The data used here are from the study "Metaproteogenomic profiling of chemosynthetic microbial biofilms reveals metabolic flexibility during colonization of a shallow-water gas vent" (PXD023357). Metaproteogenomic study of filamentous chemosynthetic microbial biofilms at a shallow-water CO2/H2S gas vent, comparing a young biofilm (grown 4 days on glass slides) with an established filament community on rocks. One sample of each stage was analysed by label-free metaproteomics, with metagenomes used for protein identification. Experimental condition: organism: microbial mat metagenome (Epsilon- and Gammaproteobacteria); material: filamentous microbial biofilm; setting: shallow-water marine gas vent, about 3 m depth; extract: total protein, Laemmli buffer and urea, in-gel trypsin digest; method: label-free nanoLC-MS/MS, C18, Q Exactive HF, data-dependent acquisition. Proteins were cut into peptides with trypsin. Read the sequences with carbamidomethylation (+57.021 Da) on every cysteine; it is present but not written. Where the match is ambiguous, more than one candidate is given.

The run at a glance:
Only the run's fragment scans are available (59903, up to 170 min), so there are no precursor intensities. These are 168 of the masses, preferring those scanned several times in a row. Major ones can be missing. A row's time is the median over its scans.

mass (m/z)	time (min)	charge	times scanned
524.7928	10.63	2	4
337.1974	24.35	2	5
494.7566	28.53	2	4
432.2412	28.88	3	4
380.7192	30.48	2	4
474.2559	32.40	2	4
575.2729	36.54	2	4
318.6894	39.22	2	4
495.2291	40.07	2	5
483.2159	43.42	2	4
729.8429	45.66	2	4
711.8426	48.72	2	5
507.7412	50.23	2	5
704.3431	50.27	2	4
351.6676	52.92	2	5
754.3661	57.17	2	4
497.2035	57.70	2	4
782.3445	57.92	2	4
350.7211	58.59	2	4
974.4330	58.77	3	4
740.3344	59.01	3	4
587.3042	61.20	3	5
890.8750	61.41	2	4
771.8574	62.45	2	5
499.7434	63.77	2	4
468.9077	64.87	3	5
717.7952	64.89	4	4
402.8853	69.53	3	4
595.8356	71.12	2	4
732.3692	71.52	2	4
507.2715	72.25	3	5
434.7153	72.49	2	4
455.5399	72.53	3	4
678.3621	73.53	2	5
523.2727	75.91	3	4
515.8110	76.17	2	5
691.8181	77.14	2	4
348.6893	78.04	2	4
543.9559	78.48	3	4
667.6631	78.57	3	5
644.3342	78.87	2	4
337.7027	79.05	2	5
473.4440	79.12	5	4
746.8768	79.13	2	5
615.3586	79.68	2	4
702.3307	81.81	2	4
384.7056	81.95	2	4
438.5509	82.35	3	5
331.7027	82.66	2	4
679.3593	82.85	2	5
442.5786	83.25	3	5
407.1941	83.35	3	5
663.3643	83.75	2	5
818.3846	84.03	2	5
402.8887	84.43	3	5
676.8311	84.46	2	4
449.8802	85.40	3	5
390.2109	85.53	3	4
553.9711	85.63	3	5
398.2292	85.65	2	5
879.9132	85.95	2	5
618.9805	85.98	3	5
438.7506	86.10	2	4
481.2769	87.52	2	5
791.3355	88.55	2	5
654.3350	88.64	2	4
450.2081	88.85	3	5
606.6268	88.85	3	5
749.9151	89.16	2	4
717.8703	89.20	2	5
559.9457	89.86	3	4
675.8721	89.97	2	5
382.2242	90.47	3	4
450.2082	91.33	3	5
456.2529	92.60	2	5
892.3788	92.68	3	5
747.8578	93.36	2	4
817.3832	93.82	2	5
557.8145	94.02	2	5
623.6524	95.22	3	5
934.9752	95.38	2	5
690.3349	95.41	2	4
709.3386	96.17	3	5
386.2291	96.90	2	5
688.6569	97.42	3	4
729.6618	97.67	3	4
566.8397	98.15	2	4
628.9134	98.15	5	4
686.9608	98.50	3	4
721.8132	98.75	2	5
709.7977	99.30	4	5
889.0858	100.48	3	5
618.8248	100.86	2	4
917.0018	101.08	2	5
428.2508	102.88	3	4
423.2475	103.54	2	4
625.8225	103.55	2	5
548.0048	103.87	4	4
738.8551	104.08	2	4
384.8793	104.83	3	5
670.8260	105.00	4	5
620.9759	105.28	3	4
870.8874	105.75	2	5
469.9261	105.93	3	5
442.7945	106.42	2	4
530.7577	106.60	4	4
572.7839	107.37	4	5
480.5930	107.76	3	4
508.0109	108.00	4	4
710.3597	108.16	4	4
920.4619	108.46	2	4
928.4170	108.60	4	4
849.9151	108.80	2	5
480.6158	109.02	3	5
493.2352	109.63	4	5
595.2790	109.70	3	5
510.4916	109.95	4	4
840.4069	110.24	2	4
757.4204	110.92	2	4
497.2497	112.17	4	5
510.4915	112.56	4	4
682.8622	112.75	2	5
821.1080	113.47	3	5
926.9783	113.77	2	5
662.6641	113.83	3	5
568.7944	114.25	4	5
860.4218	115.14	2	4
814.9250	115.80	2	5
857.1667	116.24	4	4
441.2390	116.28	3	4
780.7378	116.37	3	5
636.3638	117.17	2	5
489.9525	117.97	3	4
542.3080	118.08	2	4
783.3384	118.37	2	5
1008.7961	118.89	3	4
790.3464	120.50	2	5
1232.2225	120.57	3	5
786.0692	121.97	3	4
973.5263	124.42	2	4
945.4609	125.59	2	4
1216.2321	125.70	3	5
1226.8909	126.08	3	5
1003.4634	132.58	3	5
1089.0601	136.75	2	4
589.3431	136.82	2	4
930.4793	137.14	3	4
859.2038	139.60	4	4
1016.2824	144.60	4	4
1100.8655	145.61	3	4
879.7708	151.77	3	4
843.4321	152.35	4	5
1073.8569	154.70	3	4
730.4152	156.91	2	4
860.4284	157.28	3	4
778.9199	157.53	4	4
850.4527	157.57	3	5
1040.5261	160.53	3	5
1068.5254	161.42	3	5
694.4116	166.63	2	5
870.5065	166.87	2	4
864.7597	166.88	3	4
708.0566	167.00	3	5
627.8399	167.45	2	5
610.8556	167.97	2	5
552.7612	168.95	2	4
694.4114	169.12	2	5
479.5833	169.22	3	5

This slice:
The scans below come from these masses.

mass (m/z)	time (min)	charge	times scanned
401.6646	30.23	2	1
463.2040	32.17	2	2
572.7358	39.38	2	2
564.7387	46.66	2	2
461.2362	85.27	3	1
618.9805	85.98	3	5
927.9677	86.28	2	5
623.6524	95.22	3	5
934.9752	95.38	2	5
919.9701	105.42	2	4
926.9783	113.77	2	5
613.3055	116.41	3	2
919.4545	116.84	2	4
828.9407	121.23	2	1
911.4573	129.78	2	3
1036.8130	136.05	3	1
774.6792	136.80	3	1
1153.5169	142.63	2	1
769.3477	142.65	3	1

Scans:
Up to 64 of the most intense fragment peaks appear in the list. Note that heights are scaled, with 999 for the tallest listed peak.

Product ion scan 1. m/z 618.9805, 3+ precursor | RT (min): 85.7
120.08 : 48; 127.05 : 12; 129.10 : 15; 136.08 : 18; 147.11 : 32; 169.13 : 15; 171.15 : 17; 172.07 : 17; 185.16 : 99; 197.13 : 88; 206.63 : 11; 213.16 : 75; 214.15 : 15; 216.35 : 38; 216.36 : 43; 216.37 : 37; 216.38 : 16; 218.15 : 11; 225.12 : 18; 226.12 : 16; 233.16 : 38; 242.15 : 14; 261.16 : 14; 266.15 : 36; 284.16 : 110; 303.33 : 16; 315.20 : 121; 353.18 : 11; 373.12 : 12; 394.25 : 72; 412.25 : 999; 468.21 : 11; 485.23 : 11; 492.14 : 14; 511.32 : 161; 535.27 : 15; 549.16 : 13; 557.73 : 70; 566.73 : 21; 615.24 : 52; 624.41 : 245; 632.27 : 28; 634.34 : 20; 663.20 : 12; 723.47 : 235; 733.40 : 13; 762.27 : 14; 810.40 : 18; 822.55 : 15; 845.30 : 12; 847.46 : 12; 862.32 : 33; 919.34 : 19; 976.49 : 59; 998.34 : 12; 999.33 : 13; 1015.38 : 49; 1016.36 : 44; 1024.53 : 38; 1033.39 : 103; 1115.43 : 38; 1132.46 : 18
Matched peaks: y1 147.11, y2 218.15, y3 315.20, y4 412.25, y4++ 206.63, y5 511.32, y6 624.41, y7 723.47, b2 242.15, b10 1132.46, y1-H2O 129.10, y4-H2O 394.25, b2-NH3 225.12, b10-NH3 1115.43, a2 214.15, VP-CO internal 169.13, GN internal 172.07, IV-CO internal 185.16, VP internal 197.13, IV internal 213.16, PPA internal 266.15, DNM[+15.9949]D internal 492.14
Top hit: QLDNM[+15.9949]DDGNIVIVPPAK
Assignment confidence: weak
Also possible: QLDNM[+15.9949]DDGNVIIVPPAK - very weak
The peaks leave doubt about the order of one residue pair.

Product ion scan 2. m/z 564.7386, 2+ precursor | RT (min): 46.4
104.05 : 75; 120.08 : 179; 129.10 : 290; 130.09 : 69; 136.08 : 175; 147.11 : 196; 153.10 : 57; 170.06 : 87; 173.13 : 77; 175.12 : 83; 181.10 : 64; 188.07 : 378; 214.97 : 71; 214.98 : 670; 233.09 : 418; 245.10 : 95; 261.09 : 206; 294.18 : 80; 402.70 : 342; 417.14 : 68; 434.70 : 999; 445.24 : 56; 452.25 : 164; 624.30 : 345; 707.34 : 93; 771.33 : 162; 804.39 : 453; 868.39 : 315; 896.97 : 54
Matched peaks: y1 147.11, y2 294.18, y4 452.25, y6 624.30, y7 771.33, y8 868.39, y8++ 434.70, b2 261.09, y1-H2O 129.10, y1-NH3 130.09, y7-CH4SO 707.34, y8-CH4SO 804.39, y8-CH4SO++ 402.70, a2 233.09, PM[+15.9949] internal 245.10, PM[+15.9949]GD internal 417.14, immonium M 104.05, immonium F 120.08
Top hit: MEPM[+15.9949]GDASFK
Assignment confidence: very strong

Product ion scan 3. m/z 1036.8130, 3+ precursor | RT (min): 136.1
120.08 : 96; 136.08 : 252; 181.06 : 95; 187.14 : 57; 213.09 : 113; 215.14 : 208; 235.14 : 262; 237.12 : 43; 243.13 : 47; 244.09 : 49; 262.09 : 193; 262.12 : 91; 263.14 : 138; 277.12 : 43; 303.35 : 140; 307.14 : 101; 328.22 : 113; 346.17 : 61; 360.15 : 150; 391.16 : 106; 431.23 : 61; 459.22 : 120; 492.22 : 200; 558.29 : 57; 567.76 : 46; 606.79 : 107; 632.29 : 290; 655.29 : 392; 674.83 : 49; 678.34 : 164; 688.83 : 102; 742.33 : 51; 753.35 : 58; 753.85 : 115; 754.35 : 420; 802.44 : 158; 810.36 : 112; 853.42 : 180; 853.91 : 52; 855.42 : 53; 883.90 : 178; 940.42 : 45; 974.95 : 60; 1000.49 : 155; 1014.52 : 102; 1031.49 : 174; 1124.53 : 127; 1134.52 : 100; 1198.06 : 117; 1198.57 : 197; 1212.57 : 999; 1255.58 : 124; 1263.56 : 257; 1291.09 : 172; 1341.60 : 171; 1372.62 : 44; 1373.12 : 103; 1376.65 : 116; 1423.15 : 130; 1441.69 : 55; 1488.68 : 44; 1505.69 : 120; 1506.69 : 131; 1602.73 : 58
Matched peaks: nothing assigned
Top hit: unidentified

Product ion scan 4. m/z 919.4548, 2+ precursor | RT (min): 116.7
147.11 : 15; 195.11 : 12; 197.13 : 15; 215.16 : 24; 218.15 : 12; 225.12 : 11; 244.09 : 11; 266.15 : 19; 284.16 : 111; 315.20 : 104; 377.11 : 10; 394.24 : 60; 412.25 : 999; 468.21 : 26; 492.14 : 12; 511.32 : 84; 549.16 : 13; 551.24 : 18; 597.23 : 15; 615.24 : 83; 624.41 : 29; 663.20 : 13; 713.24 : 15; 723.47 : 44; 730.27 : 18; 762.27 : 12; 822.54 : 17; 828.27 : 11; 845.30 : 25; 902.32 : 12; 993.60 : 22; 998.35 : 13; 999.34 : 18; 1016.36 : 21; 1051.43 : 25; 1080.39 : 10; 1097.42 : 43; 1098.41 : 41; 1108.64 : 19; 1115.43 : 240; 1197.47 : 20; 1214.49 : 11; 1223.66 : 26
Matched peaks: y1 147.11, y2 218.15, y3 315.20, y4 412.25, y5 511.32, y6 624.41, y7 723.47, b2 225.12, b10 1115.43, b11 1214.49, y4-H2O 394.24, b10-CH4SO 1051.43, b10-H2O 1097.42, b10-NH3 1098.41, b11-NH3 1197.47, a2 197.13, PP internal 195.11, PPA internal 266.15, DNM[+15.9949] internal 377.11, DNM[+15.9949]D internal 492.14
Top hit: [-17.0265]-QLDNM[+15.9949]DDGNIVIVPPAK
Assignment confidence: weak
Also possible: [-17.0265]-QLDNM[+15.9949]DDGNVIIVPPAK - very weak
The peaks leave doubt about the order of one residue pair.

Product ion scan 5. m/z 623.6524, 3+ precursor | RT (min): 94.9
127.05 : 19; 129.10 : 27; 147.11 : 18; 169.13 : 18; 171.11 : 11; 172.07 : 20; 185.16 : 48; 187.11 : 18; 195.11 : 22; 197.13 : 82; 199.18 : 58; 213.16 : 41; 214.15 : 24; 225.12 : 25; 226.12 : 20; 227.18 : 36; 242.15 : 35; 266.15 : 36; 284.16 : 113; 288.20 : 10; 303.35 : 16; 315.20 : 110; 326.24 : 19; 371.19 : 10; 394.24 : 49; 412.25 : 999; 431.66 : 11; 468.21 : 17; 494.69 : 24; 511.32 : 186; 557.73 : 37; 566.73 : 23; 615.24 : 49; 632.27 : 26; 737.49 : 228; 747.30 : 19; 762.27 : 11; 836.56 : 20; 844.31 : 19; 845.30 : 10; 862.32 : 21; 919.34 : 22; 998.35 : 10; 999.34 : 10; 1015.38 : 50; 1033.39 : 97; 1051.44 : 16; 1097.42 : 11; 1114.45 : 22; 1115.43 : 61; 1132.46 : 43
Matched peaks: nothing assigned
Top hit: unknown

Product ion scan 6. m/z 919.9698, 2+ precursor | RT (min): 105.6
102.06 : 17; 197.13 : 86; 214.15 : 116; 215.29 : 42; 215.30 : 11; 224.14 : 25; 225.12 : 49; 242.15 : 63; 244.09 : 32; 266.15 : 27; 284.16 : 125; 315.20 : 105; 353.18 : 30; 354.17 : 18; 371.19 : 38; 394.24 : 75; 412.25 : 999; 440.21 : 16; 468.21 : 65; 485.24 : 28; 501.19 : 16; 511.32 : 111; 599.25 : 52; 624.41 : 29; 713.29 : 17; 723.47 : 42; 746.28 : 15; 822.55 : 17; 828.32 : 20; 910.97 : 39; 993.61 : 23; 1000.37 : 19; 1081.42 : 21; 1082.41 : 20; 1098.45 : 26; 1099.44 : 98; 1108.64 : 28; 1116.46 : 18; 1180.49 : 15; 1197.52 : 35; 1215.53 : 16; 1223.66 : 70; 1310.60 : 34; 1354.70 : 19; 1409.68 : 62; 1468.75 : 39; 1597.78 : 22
Matched peaks: y3 315.20, y4 412.25, y5 511.32, y6 624.41, y7 723.47, y15 1597.78, b2 242.15, b10 1116.46, b11 1215.53, y4-H2O 394.24, b2-H2O 224.14, b2-NH3 225.12, b10-H2O 1098.45, b10-NH3 1099.44, b11-H2O 1197.52, b12-H2O 1310.60, b13-H2O 1409.68, a2 214.15, p-H2O++ 910.97, VP internal 197.13, PPA internal 266.15
Top hit: QLDNMDDGNIVIVPPAK
Assignment confidence: weak
Also possible: QLDNMDDGNVIIVPPAK - very weak
The peaks leave doubt about the order of one residue pair.

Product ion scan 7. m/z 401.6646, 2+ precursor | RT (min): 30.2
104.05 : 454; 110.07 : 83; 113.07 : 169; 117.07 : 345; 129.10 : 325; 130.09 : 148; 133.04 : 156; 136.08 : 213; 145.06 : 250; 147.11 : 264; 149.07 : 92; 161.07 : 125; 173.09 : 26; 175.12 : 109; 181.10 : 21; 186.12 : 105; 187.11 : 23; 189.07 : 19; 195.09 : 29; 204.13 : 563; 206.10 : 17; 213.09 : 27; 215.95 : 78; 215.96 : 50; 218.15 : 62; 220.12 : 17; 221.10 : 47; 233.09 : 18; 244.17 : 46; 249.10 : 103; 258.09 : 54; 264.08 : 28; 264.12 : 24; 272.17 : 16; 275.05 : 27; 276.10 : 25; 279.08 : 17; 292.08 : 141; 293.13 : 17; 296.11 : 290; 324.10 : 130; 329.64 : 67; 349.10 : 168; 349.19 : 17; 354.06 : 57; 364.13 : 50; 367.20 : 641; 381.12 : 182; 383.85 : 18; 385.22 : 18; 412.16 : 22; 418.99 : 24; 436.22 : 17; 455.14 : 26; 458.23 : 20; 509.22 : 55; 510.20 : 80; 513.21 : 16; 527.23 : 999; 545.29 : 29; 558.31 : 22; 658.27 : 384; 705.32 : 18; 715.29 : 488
Matched peaks: y1 147.11, y2 204.13, y3 367.20, y4 527.23, y4++ 264.12, y5 658.27, y5++ 329.64, y6 715.29, b2 145.06, b3 276.10, y1-H2O 129.10, y1-NH3 130.09, y2-H2O 186.12, y2-NH3 187.11, y3-H2O 349.19, y4-H2O 509.22, y4-NH3 510.20, b3-H2O 258.09, a2 117.07, GM-CO internal 161.07, GM internal 189.07, MC-CO internal 264.08, MC internal 292.08, CY-CO internal 296.11, CY internal 324.10, GMC internal 349.10, CYG internal 381.12, MCY internal 455.14, immonium M 104.05, immonium C(cam) 133.04, immonium Y 136.08
Top hit: SGMCYGK
Assignment confidence: very strong

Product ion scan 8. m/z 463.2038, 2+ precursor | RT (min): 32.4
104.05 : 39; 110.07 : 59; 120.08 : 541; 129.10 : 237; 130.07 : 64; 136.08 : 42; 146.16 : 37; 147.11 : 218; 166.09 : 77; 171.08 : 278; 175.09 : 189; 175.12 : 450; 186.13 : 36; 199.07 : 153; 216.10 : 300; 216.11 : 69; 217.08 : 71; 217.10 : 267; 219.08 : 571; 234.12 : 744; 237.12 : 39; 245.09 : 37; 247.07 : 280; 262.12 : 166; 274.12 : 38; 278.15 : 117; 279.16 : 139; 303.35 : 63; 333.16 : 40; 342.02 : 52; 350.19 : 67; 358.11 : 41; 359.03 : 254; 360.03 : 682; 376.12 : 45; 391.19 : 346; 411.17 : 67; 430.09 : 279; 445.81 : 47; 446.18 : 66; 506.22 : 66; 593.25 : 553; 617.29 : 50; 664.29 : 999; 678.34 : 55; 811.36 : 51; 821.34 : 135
Matched peaks: y1 175.12, y3 391.19, y4 506.22, y5 593.25, y6 664.29, y7 811.36, b2 262.12, b3 333.16, b2-NH3 245.09, a2 234.12, DT-H2O internal 199.07, DT internal 217.08, immonium F 120.08
Top hit: NFASDTDR
Assignment confidence: very strong

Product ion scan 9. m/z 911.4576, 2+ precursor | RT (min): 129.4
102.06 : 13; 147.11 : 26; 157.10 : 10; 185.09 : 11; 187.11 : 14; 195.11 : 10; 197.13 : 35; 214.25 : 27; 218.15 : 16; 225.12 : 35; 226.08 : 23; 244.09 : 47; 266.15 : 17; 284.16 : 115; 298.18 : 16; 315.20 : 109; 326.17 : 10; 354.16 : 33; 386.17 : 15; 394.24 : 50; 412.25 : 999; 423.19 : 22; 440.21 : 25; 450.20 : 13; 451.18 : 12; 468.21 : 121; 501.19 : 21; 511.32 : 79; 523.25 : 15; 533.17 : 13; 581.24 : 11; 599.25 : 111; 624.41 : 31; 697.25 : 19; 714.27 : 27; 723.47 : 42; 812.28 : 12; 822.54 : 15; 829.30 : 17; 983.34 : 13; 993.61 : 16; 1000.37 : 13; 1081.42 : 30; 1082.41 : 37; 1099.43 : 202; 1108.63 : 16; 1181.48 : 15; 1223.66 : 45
Matched peaks: y1 147.11, y2 218.15, y3 315.20, y4 412.25, y5 511.32, y6 624.41, b2 225.12, y3-NH3 298.18, y4-H2O 394.24, b11-NH3 1181.48, a2 197.13, PP internal 195.11, PPA internal 266.15, DGNV internal 386.17
Top hit: [-17.0265]-QLDNMDDGNVIIVPPAK
Assignment confidence: weak
Also possible: [-17.0265]-QLDNMDDGNIVIVPPAK - weak
The peaks leave doubt about the order of one residue pair.

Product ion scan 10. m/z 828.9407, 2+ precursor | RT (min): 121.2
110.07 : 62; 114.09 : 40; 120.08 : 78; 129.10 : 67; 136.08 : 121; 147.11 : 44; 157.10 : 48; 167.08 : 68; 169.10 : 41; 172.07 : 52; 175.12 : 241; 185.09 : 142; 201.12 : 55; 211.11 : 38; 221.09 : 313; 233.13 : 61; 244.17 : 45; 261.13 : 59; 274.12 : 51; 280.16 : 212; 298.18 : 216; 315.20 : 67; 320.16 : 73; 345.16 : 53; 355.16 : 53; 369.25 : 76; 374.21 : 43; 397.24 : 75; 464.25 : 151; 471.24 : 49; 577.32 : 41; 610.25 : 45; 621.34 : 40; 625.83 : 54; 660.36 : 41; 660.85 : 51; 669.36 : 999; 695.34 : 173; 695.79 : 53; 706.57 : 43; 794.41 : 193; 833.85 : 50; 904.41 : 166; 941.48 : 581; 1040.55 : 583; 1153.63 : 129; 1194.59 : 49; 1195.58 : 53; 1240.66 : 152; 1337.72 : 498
Matched peaks: y1 175.12, y5 695.34, y6 794.41, y7 941.48, y7++ 471.24, y8 1040.55, y9 1153.63, y9++ 577.32, y10 1240.66, y11 1337.72, y11++ 669.36, b2 221.09, b3 320.16, y11-H2O++ 660.36, y11-NH3++ 660.85, GV-CO internal 129.10, GV internal 157.10, PS-H2O internal 167.08, PS internal 185.09, SI internal 201.12, PSI-H2O internal 280.16, PSI internal 298.18, VPSI internal 397.24, immonium F 120.08, immonium Y 136.08
Top hit: YGVPSIVFVNKYDR
Assignment confidence: very strong

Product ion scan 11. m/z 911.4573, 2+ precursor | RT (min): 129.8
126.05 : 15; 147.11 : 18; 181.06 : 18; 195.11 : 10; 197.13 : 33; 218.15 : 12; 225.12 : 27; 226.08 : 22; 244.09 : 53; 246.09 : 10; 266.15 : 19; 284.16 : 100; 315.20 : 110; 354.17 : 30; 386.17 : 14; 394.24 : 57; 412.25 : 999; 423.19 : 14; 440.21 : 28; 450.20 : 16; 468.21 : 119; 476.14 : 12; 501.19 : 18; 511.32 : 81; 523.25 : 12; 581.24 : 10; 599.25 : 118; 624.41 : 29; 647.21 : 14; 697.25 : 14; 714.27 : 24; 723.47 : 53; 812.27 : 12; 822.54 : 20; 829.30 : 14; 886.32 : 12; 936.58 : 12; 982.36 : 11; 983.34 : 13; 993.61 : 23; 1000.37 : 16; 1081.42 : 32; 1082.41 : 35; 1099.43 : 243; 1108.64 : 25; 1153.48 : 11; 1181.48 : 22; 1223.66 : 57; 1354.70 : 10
Matched peaks: y1 147.11, y2 218.15, y3 315.20, y4 412.25, y5 511.32, y6 624.41, y7 723.47, b2 225.12, b10 1099.43, y4-H2O 394.24, b10-H2O 1081.42, b10-NH3 1082.41, b11-NH3 1181.48, a2 197.13, PP internal 195.11, NM internal 246.09, PPA internal 266.15, DNMD internal 476.14
Top hit: [-17.0265]-QLDNMDDGNIVIVPPAK
Assignment confidence: weak
Also possible: [-17.0265]-QLDNMDDGNVIIVPPAK - very weak
The peaks leave doubt about the order of one residue pair.

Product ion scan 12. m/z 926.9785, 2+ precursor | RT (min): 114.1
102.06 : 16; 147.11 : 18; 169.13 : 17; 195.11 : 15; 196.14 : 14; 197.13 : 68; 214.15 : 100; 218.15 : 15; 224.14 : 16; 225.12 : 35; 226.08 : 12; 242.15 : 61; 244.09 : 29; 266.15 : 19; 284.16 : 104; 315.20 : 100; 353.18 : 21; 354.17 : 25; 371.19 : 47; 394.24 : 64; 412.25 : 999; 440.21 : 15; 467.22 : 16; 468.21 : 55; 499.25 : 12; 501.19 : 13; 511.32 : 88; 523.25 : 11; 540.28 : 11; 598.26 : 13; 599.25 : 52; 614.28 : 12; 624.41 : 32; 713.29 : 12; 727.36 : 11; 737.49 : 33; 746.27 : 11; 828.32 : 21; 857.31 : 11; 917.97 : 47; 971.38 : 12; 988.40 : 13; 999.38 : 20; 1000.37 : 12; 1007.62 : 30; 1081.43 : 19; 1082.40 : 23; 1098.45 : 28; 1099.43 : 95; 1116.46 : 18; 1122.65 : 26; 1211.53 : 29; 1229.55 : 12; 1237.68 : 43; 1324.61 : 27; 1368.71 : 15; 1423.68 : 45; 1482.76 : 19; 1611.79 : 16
Matched peaks: nothing assigned
Top hit: unknown

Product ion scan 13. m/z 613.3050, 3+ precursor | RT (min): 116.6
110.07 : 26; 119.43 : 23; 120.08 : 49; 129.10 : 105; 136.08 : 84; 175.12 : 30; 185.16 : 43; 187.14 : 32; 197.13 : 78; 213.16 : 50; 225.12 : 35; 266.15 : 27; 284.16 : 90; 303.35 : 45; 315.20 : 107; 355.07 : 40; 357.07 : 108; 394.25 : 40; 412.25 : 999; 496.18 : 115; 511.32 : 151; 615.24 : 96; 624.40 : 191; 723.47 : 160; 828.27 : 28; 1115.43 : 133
Matched peaks: y3 315.20, y4 412.25, y5 511.32, y6 624.40, b2 225.12, y1-H2O 129.10, y4-H2O 394.25, a2 197.13, VI-CO internal 185.16, VI internal 213.16, PPA internal 266.15
Top hit: [-17.0265]-QLDNM[+15.9949]DDGNVIIVPPAK
Assignment confidence: strong

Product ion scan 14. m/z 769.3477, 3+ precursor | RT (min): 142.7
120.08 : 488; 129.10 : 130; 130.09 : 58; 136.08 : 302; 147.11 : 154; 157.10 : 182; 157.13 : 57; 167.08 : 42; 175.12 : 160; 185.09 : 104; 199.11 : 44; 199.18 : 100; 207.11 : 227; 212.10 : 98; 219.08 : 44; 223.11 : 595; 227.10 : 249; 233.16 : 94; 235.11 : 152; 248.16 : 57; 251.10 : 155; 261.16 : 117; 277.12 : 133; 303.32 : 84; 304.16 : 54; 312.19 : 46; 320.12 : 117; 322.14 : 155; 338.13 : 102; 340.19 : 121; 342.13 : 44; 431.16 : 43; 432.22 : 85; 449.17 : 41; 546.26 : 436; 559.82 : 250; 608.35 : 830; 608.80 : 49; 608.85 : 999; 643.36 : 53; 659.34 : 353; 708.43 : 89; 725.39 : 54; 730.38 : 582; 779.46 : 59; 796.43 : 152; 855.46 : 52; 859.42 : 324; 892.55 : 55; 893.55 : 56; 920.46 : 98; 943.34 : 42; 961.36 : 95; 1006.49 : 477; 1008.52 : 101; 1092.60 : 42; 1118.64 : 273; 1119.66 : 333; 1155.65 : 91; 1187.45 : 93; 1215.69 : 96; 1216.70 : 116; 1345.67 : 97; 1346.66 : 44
Matched peaks: y1 175.12, y2 304.16, y3 432.22, y4 546.26, y5 659.34, y6 730.38, y7 859.42, y8 1006.49, y11 1345.67, b2 251.10, b3 338.13, b8 961.36, b10 1187.45, b3-H2O 320.12, b8-H2O 943.34, a2 223.11, PE-CO internal 199.11, SM internal 219.08, PE internal 227.10, FE internal 277.12, PEI internal 340.19, DPE internal 342.13, SMET internal 449.17, immonium F 120.08, immonium Y 136.08
Top hit: SYSMETFDPEIFEAINQER
Assignment confidence: very strong

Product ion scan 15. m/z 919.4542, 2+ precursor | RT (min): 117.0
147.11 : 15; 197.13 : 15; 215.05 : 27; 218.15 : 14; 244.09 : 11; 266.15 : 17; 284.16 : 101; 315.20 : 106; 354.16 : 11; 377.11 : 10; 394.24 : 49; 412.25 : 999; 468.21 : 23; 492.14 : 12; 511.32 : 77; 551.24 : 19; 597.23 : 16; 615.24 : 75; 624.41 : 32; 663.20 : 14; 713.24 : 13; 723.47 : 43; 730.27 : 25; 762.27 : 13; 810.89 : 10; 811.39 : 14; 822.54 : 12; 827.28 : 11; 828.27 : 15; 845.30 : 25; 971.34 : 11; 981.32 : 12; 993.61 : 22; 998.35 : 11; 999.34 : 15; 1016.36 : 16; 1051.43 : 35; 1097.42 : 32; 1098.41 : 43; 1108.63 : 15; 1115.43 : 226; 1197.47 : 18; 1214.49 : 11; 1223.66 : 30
Matched peaks: y1 147.11, y2 218.15, y3 315.20, y4 412.25, y5 511.32, y6 624.41, y7 723.47, b10 1115.43, b11 1214.49, y4-H2O 394.24, b10-CH4SO 1051.43, b10-H2O 1097.42, b10-NH3 1098.41, b11-NH3 1197.47, a2 197.13, PPA internal 266.15, DNM[+15.9949] internal 377.11, DNM[+15.9949]D internal 492.14
Top hit: [-17.0265]-QLDNM[+15.9949]DDGNIVIVPPAK
Assignment confidence: weak
Also possible: [-17.0265]-QLDNM[+15.9949]DDGNVIIVPPAK - very weak
The peaks leave doubt about the order of one residue pair.

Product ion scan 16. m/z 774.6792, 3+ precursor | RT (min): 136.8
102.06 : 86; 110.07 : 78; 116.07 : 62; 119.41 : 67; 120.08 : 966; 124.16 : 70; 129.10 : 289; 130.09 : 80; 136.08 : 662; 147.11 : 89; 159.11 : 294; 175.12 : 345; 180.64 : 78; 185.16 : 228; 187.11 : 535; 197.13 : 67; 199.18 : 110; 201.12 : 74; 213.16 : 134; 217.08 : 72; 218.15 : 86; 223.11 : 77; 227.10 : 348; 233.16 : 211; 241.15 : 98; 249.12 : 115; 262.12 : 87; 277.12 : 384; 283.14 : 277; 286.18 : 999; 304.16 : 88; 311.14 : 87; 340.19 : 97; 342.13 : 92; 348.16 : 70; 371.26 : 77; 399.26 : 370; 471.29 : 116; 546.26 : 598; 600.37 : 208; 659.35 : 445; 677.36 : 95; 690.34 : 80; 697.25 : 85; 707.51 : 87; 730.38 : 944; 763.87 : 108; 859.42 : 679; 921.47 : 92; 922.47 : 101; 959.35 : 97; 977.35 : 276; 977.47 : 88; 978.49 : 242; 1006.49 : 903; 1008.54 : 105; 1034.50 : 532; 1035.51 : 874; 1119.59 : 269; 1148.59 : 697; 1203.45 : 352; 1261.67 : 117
Relative to scan 14, the neutral mass is about 15.99 Da heavier. Recurring here: that scan's y1, y2, y4, y5, y6, y7 and y8. Shifted by that mass: scan 14's b8 to 977.35, b10 to 1203.45.
Matched peaks: y1 175.12, y2 304.16, y4 546.26, y5 659.35, y6 730.38, y7 859.42, y8 1006.49, y9 1119.59, b8 977.35, b10 1203.45, b6-H2O 697.25, b8-H2O 959.35, a2 223.11, PE internal 227.10, TF internal 249.12, FE internal 277.12, PEI internal 340.19, DPE internal 342.13, FEA internal 348.16, immonium E 102.06, immonium F 120.08, immonium Y 136.08
Top hit: SYSM[+15.9949]ETFDPEIFEAINQER
Assignment confidence: very strong
Further peaks fit a co-eluting peptide: SVVIIGGGWGGLTMAK [z=2] - y1 147.11, b2 187.11, y2 218.15, b3 286.18, b4 399.26, y7 677.36, y11 1034.50

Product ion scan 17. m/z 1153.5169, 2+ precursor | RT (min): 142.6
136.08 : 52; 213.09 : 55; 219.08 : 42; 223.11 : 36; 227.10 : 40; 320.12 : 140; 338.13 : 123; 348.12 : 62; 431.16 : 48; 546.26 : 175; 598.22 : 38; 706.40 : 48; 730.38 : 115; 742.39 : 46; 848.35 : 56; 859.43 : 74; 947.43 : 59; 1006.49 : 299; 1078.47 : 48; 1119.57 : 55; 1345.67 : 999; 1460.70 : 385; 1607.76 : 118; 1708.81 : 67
The same neutral mass as scan 14, at another charge and at about the same time. Shared peaks include scan 14's b3, y4, y6, y7, y8 and y11.
Matched peaks: y4 546.26, y6 730.38, y7 859.43, y8 1006.49, y9 1119.57, y11 1345.67, y12 1460.70, y13 1607.76, y14 1708.81, b3 338.13, b5 598.22, b3-H2O 320.12, a2 223.11, DP internal 213.09, SM internal 219.08, PE internal 227.10, SME internal 348.12, immonium Y 136.08
Top hit: SYSMETFDPEIFEAINQER
Assignment confidence: very strong

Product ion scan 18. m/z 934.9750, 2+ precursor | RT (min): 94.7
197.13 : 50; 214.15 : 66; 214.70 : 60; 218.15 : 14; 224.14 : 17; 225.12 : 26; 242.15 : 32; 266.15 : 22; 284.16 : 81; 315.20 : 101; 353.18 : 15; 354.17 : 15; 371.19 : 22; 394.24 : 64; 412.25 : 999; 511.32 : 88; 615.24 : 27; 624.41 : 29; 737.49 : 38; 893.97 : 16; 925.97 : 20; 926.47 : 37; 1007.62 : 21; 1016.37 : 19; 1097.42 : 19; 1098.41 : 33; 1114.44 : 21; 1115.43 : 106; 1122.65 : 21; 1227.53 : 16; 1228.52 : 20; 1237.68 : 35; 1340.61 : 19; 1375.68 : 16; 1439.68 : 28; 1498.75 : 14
Matched peaks: nothing assigned
Top hit: no peptide assigned

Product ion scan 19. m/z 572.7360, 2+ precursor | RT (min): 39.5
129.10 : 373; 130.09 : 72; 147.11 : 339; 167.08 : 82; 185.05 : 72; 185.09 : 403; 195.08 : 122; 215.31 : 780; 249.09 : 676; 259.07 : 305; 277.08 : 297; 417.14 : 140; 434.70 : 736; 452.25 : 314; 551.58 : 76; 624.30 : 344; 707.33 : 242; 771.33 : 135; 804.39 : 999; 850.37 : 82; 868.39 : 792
Relative to scan 2, the neutral mass is about 15.99 Da heavier. Recurring here: scan 2's y1, y4, y6, y7, y8 and y8++. Shifted by that mass: that scan's b2 to 277.08.
Matched peaks: y1 147.11, y4 452.25, y6 624.30, y7 771.33, y8 868.39, y8++ 434.70, b2 277.08, y1-H2O 129.10, y1-NH3 130.09, y7-CH4SO 707.33, y8-CH4SO 804.39, y8-H2O 850.37, b2-H2O 259.07, a2 249.09, PM[+15.9949]GD internal 417.14
Top hit: M[+15.9949]EPM[+15.9949]GDASFK
Assignment confidence: very strong

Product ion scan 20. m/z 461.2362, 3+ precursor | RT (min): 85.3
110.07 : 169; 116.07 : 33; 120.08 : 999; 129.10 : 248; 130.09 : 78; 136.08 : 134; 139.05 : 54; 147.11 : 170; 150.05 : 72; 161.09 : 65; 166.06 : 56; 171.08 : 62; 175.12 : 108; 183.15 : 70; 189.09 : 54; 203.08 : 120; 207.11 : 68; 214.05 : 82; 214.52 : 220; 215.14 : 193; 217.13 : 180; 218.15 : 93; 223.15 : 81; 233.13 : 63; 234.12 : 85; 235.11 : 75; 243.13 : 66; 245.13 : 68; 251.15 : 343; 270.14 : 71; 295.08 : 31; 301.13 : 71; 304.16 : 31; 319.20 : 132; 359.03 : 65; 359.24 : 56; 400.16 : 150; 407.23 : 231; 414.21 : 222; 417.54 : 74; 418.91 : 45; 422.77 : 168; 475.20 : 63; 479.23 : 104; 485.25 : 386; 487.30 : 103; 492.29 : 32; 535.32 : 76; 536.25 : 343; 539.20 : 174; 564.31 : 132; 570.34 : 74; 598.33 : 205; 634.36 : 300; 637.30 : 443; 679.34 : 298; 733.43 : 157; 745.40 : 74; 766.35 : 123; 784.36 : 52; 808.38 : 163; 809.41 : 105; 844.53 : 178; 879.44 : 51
Matched peaks: y1 147.11, y2 218.15, y3 319.20, y4 479.23, y5 536.25, y6 637.30, y7 784.36, b2 251.15, b3 414.21, b4 485.25, b5 598.33, b6 745.40, y1-H2O 129.10, y1-NH3 130.09, y7-H2O 766.35, y8-H2O 879.44, b4-H2O++ 234.12, a2 223.15, a5 570.34, YA-CO internal 207.11, YA internal 235.11, HY internal 301.13, immonium H 110.07, immonium F 120.08, immonium Y 136.08
Top hit: LHYALFTGCTAK
Assignment confidence: very strong

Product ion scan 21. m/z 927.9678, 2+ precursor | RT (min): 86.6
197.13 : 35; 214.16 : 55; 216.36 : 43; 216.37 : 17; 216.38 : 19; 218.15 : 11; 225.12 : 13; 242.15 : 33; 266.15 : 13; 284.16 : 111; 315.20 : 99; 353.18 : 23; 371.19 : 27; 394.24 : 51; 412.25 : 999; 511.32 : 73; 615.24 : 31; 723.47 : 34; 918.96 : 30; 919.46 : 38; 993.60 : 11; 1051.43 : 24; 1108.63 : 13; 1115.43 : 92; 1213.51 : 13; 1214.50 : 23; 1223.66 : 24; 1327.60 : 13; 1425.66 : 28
Compared with scan 13, the neutral mass is about 17.03 Da heavier. The peaks in common include that scan's y3, y4 and y5. Shifted by that mass: that scan's b2 to 242.15.
Matched peaks: y2 218.15, y3 315.20, y4 412.25, y5 511.32, b2 242.15, y4-H2O 394.24, b2-NH3 225.12, b11-H2O 1213.51, b11-NH3 1214.50, b13-H2O 1425.66, a2 214.16, p-H2O++ 918.96, p-NH3++ 919.46, VP internal 197.13, PPA internal 266.15
Top hit: QLDNM[+15.9949]DDGNVIIVPPAK
Assignment confidence: strong

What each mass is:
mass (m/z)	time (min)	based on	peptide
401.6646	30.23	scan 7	SGMCYGK
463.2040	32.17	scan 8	NFASDTDR
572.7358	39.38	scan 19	M[+15.9949]EPM[+15.9949]GDASFK
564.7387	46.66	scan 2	MEPM[+15.9949]GDASFK
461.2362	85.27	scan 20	LHYALFTGCTAK
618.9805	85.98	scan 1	QLDNM[+15.9949]DDGNIVIVPPAK (uncertain)
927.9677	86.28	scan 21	QLDNM[+15.9949]DDGNVIIVPPAK
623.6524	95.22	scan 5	not assigned
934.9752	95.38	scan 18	not assigned
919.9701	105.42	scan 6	QLDNMDDGNIVIVPPAK (uncertain)
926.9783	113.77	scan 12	not assigned
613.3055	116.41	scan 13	[-17.0265]-QLDNM[+15.9949]DDGNVIIVPPAK
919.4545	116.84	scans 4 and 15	[-17.0265]-QLDNM[+15.9949]DDGNIVIVPPAK (only a guess)
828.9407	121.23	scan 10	YGVPSIVFVNKYDR
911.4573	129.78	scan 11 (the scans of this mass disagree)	[-17.0265]-QLDNMDDGNIVIVPPAK (uncertain)
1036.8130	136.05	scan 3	not assigned
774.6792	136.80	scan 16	SYSM[+15.9949]ETFDPEIFEAINQER
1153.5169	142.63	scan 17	SYSMETFDPEIFEAINQER
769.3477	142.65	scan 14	SYSMETFDPEIFEAINQER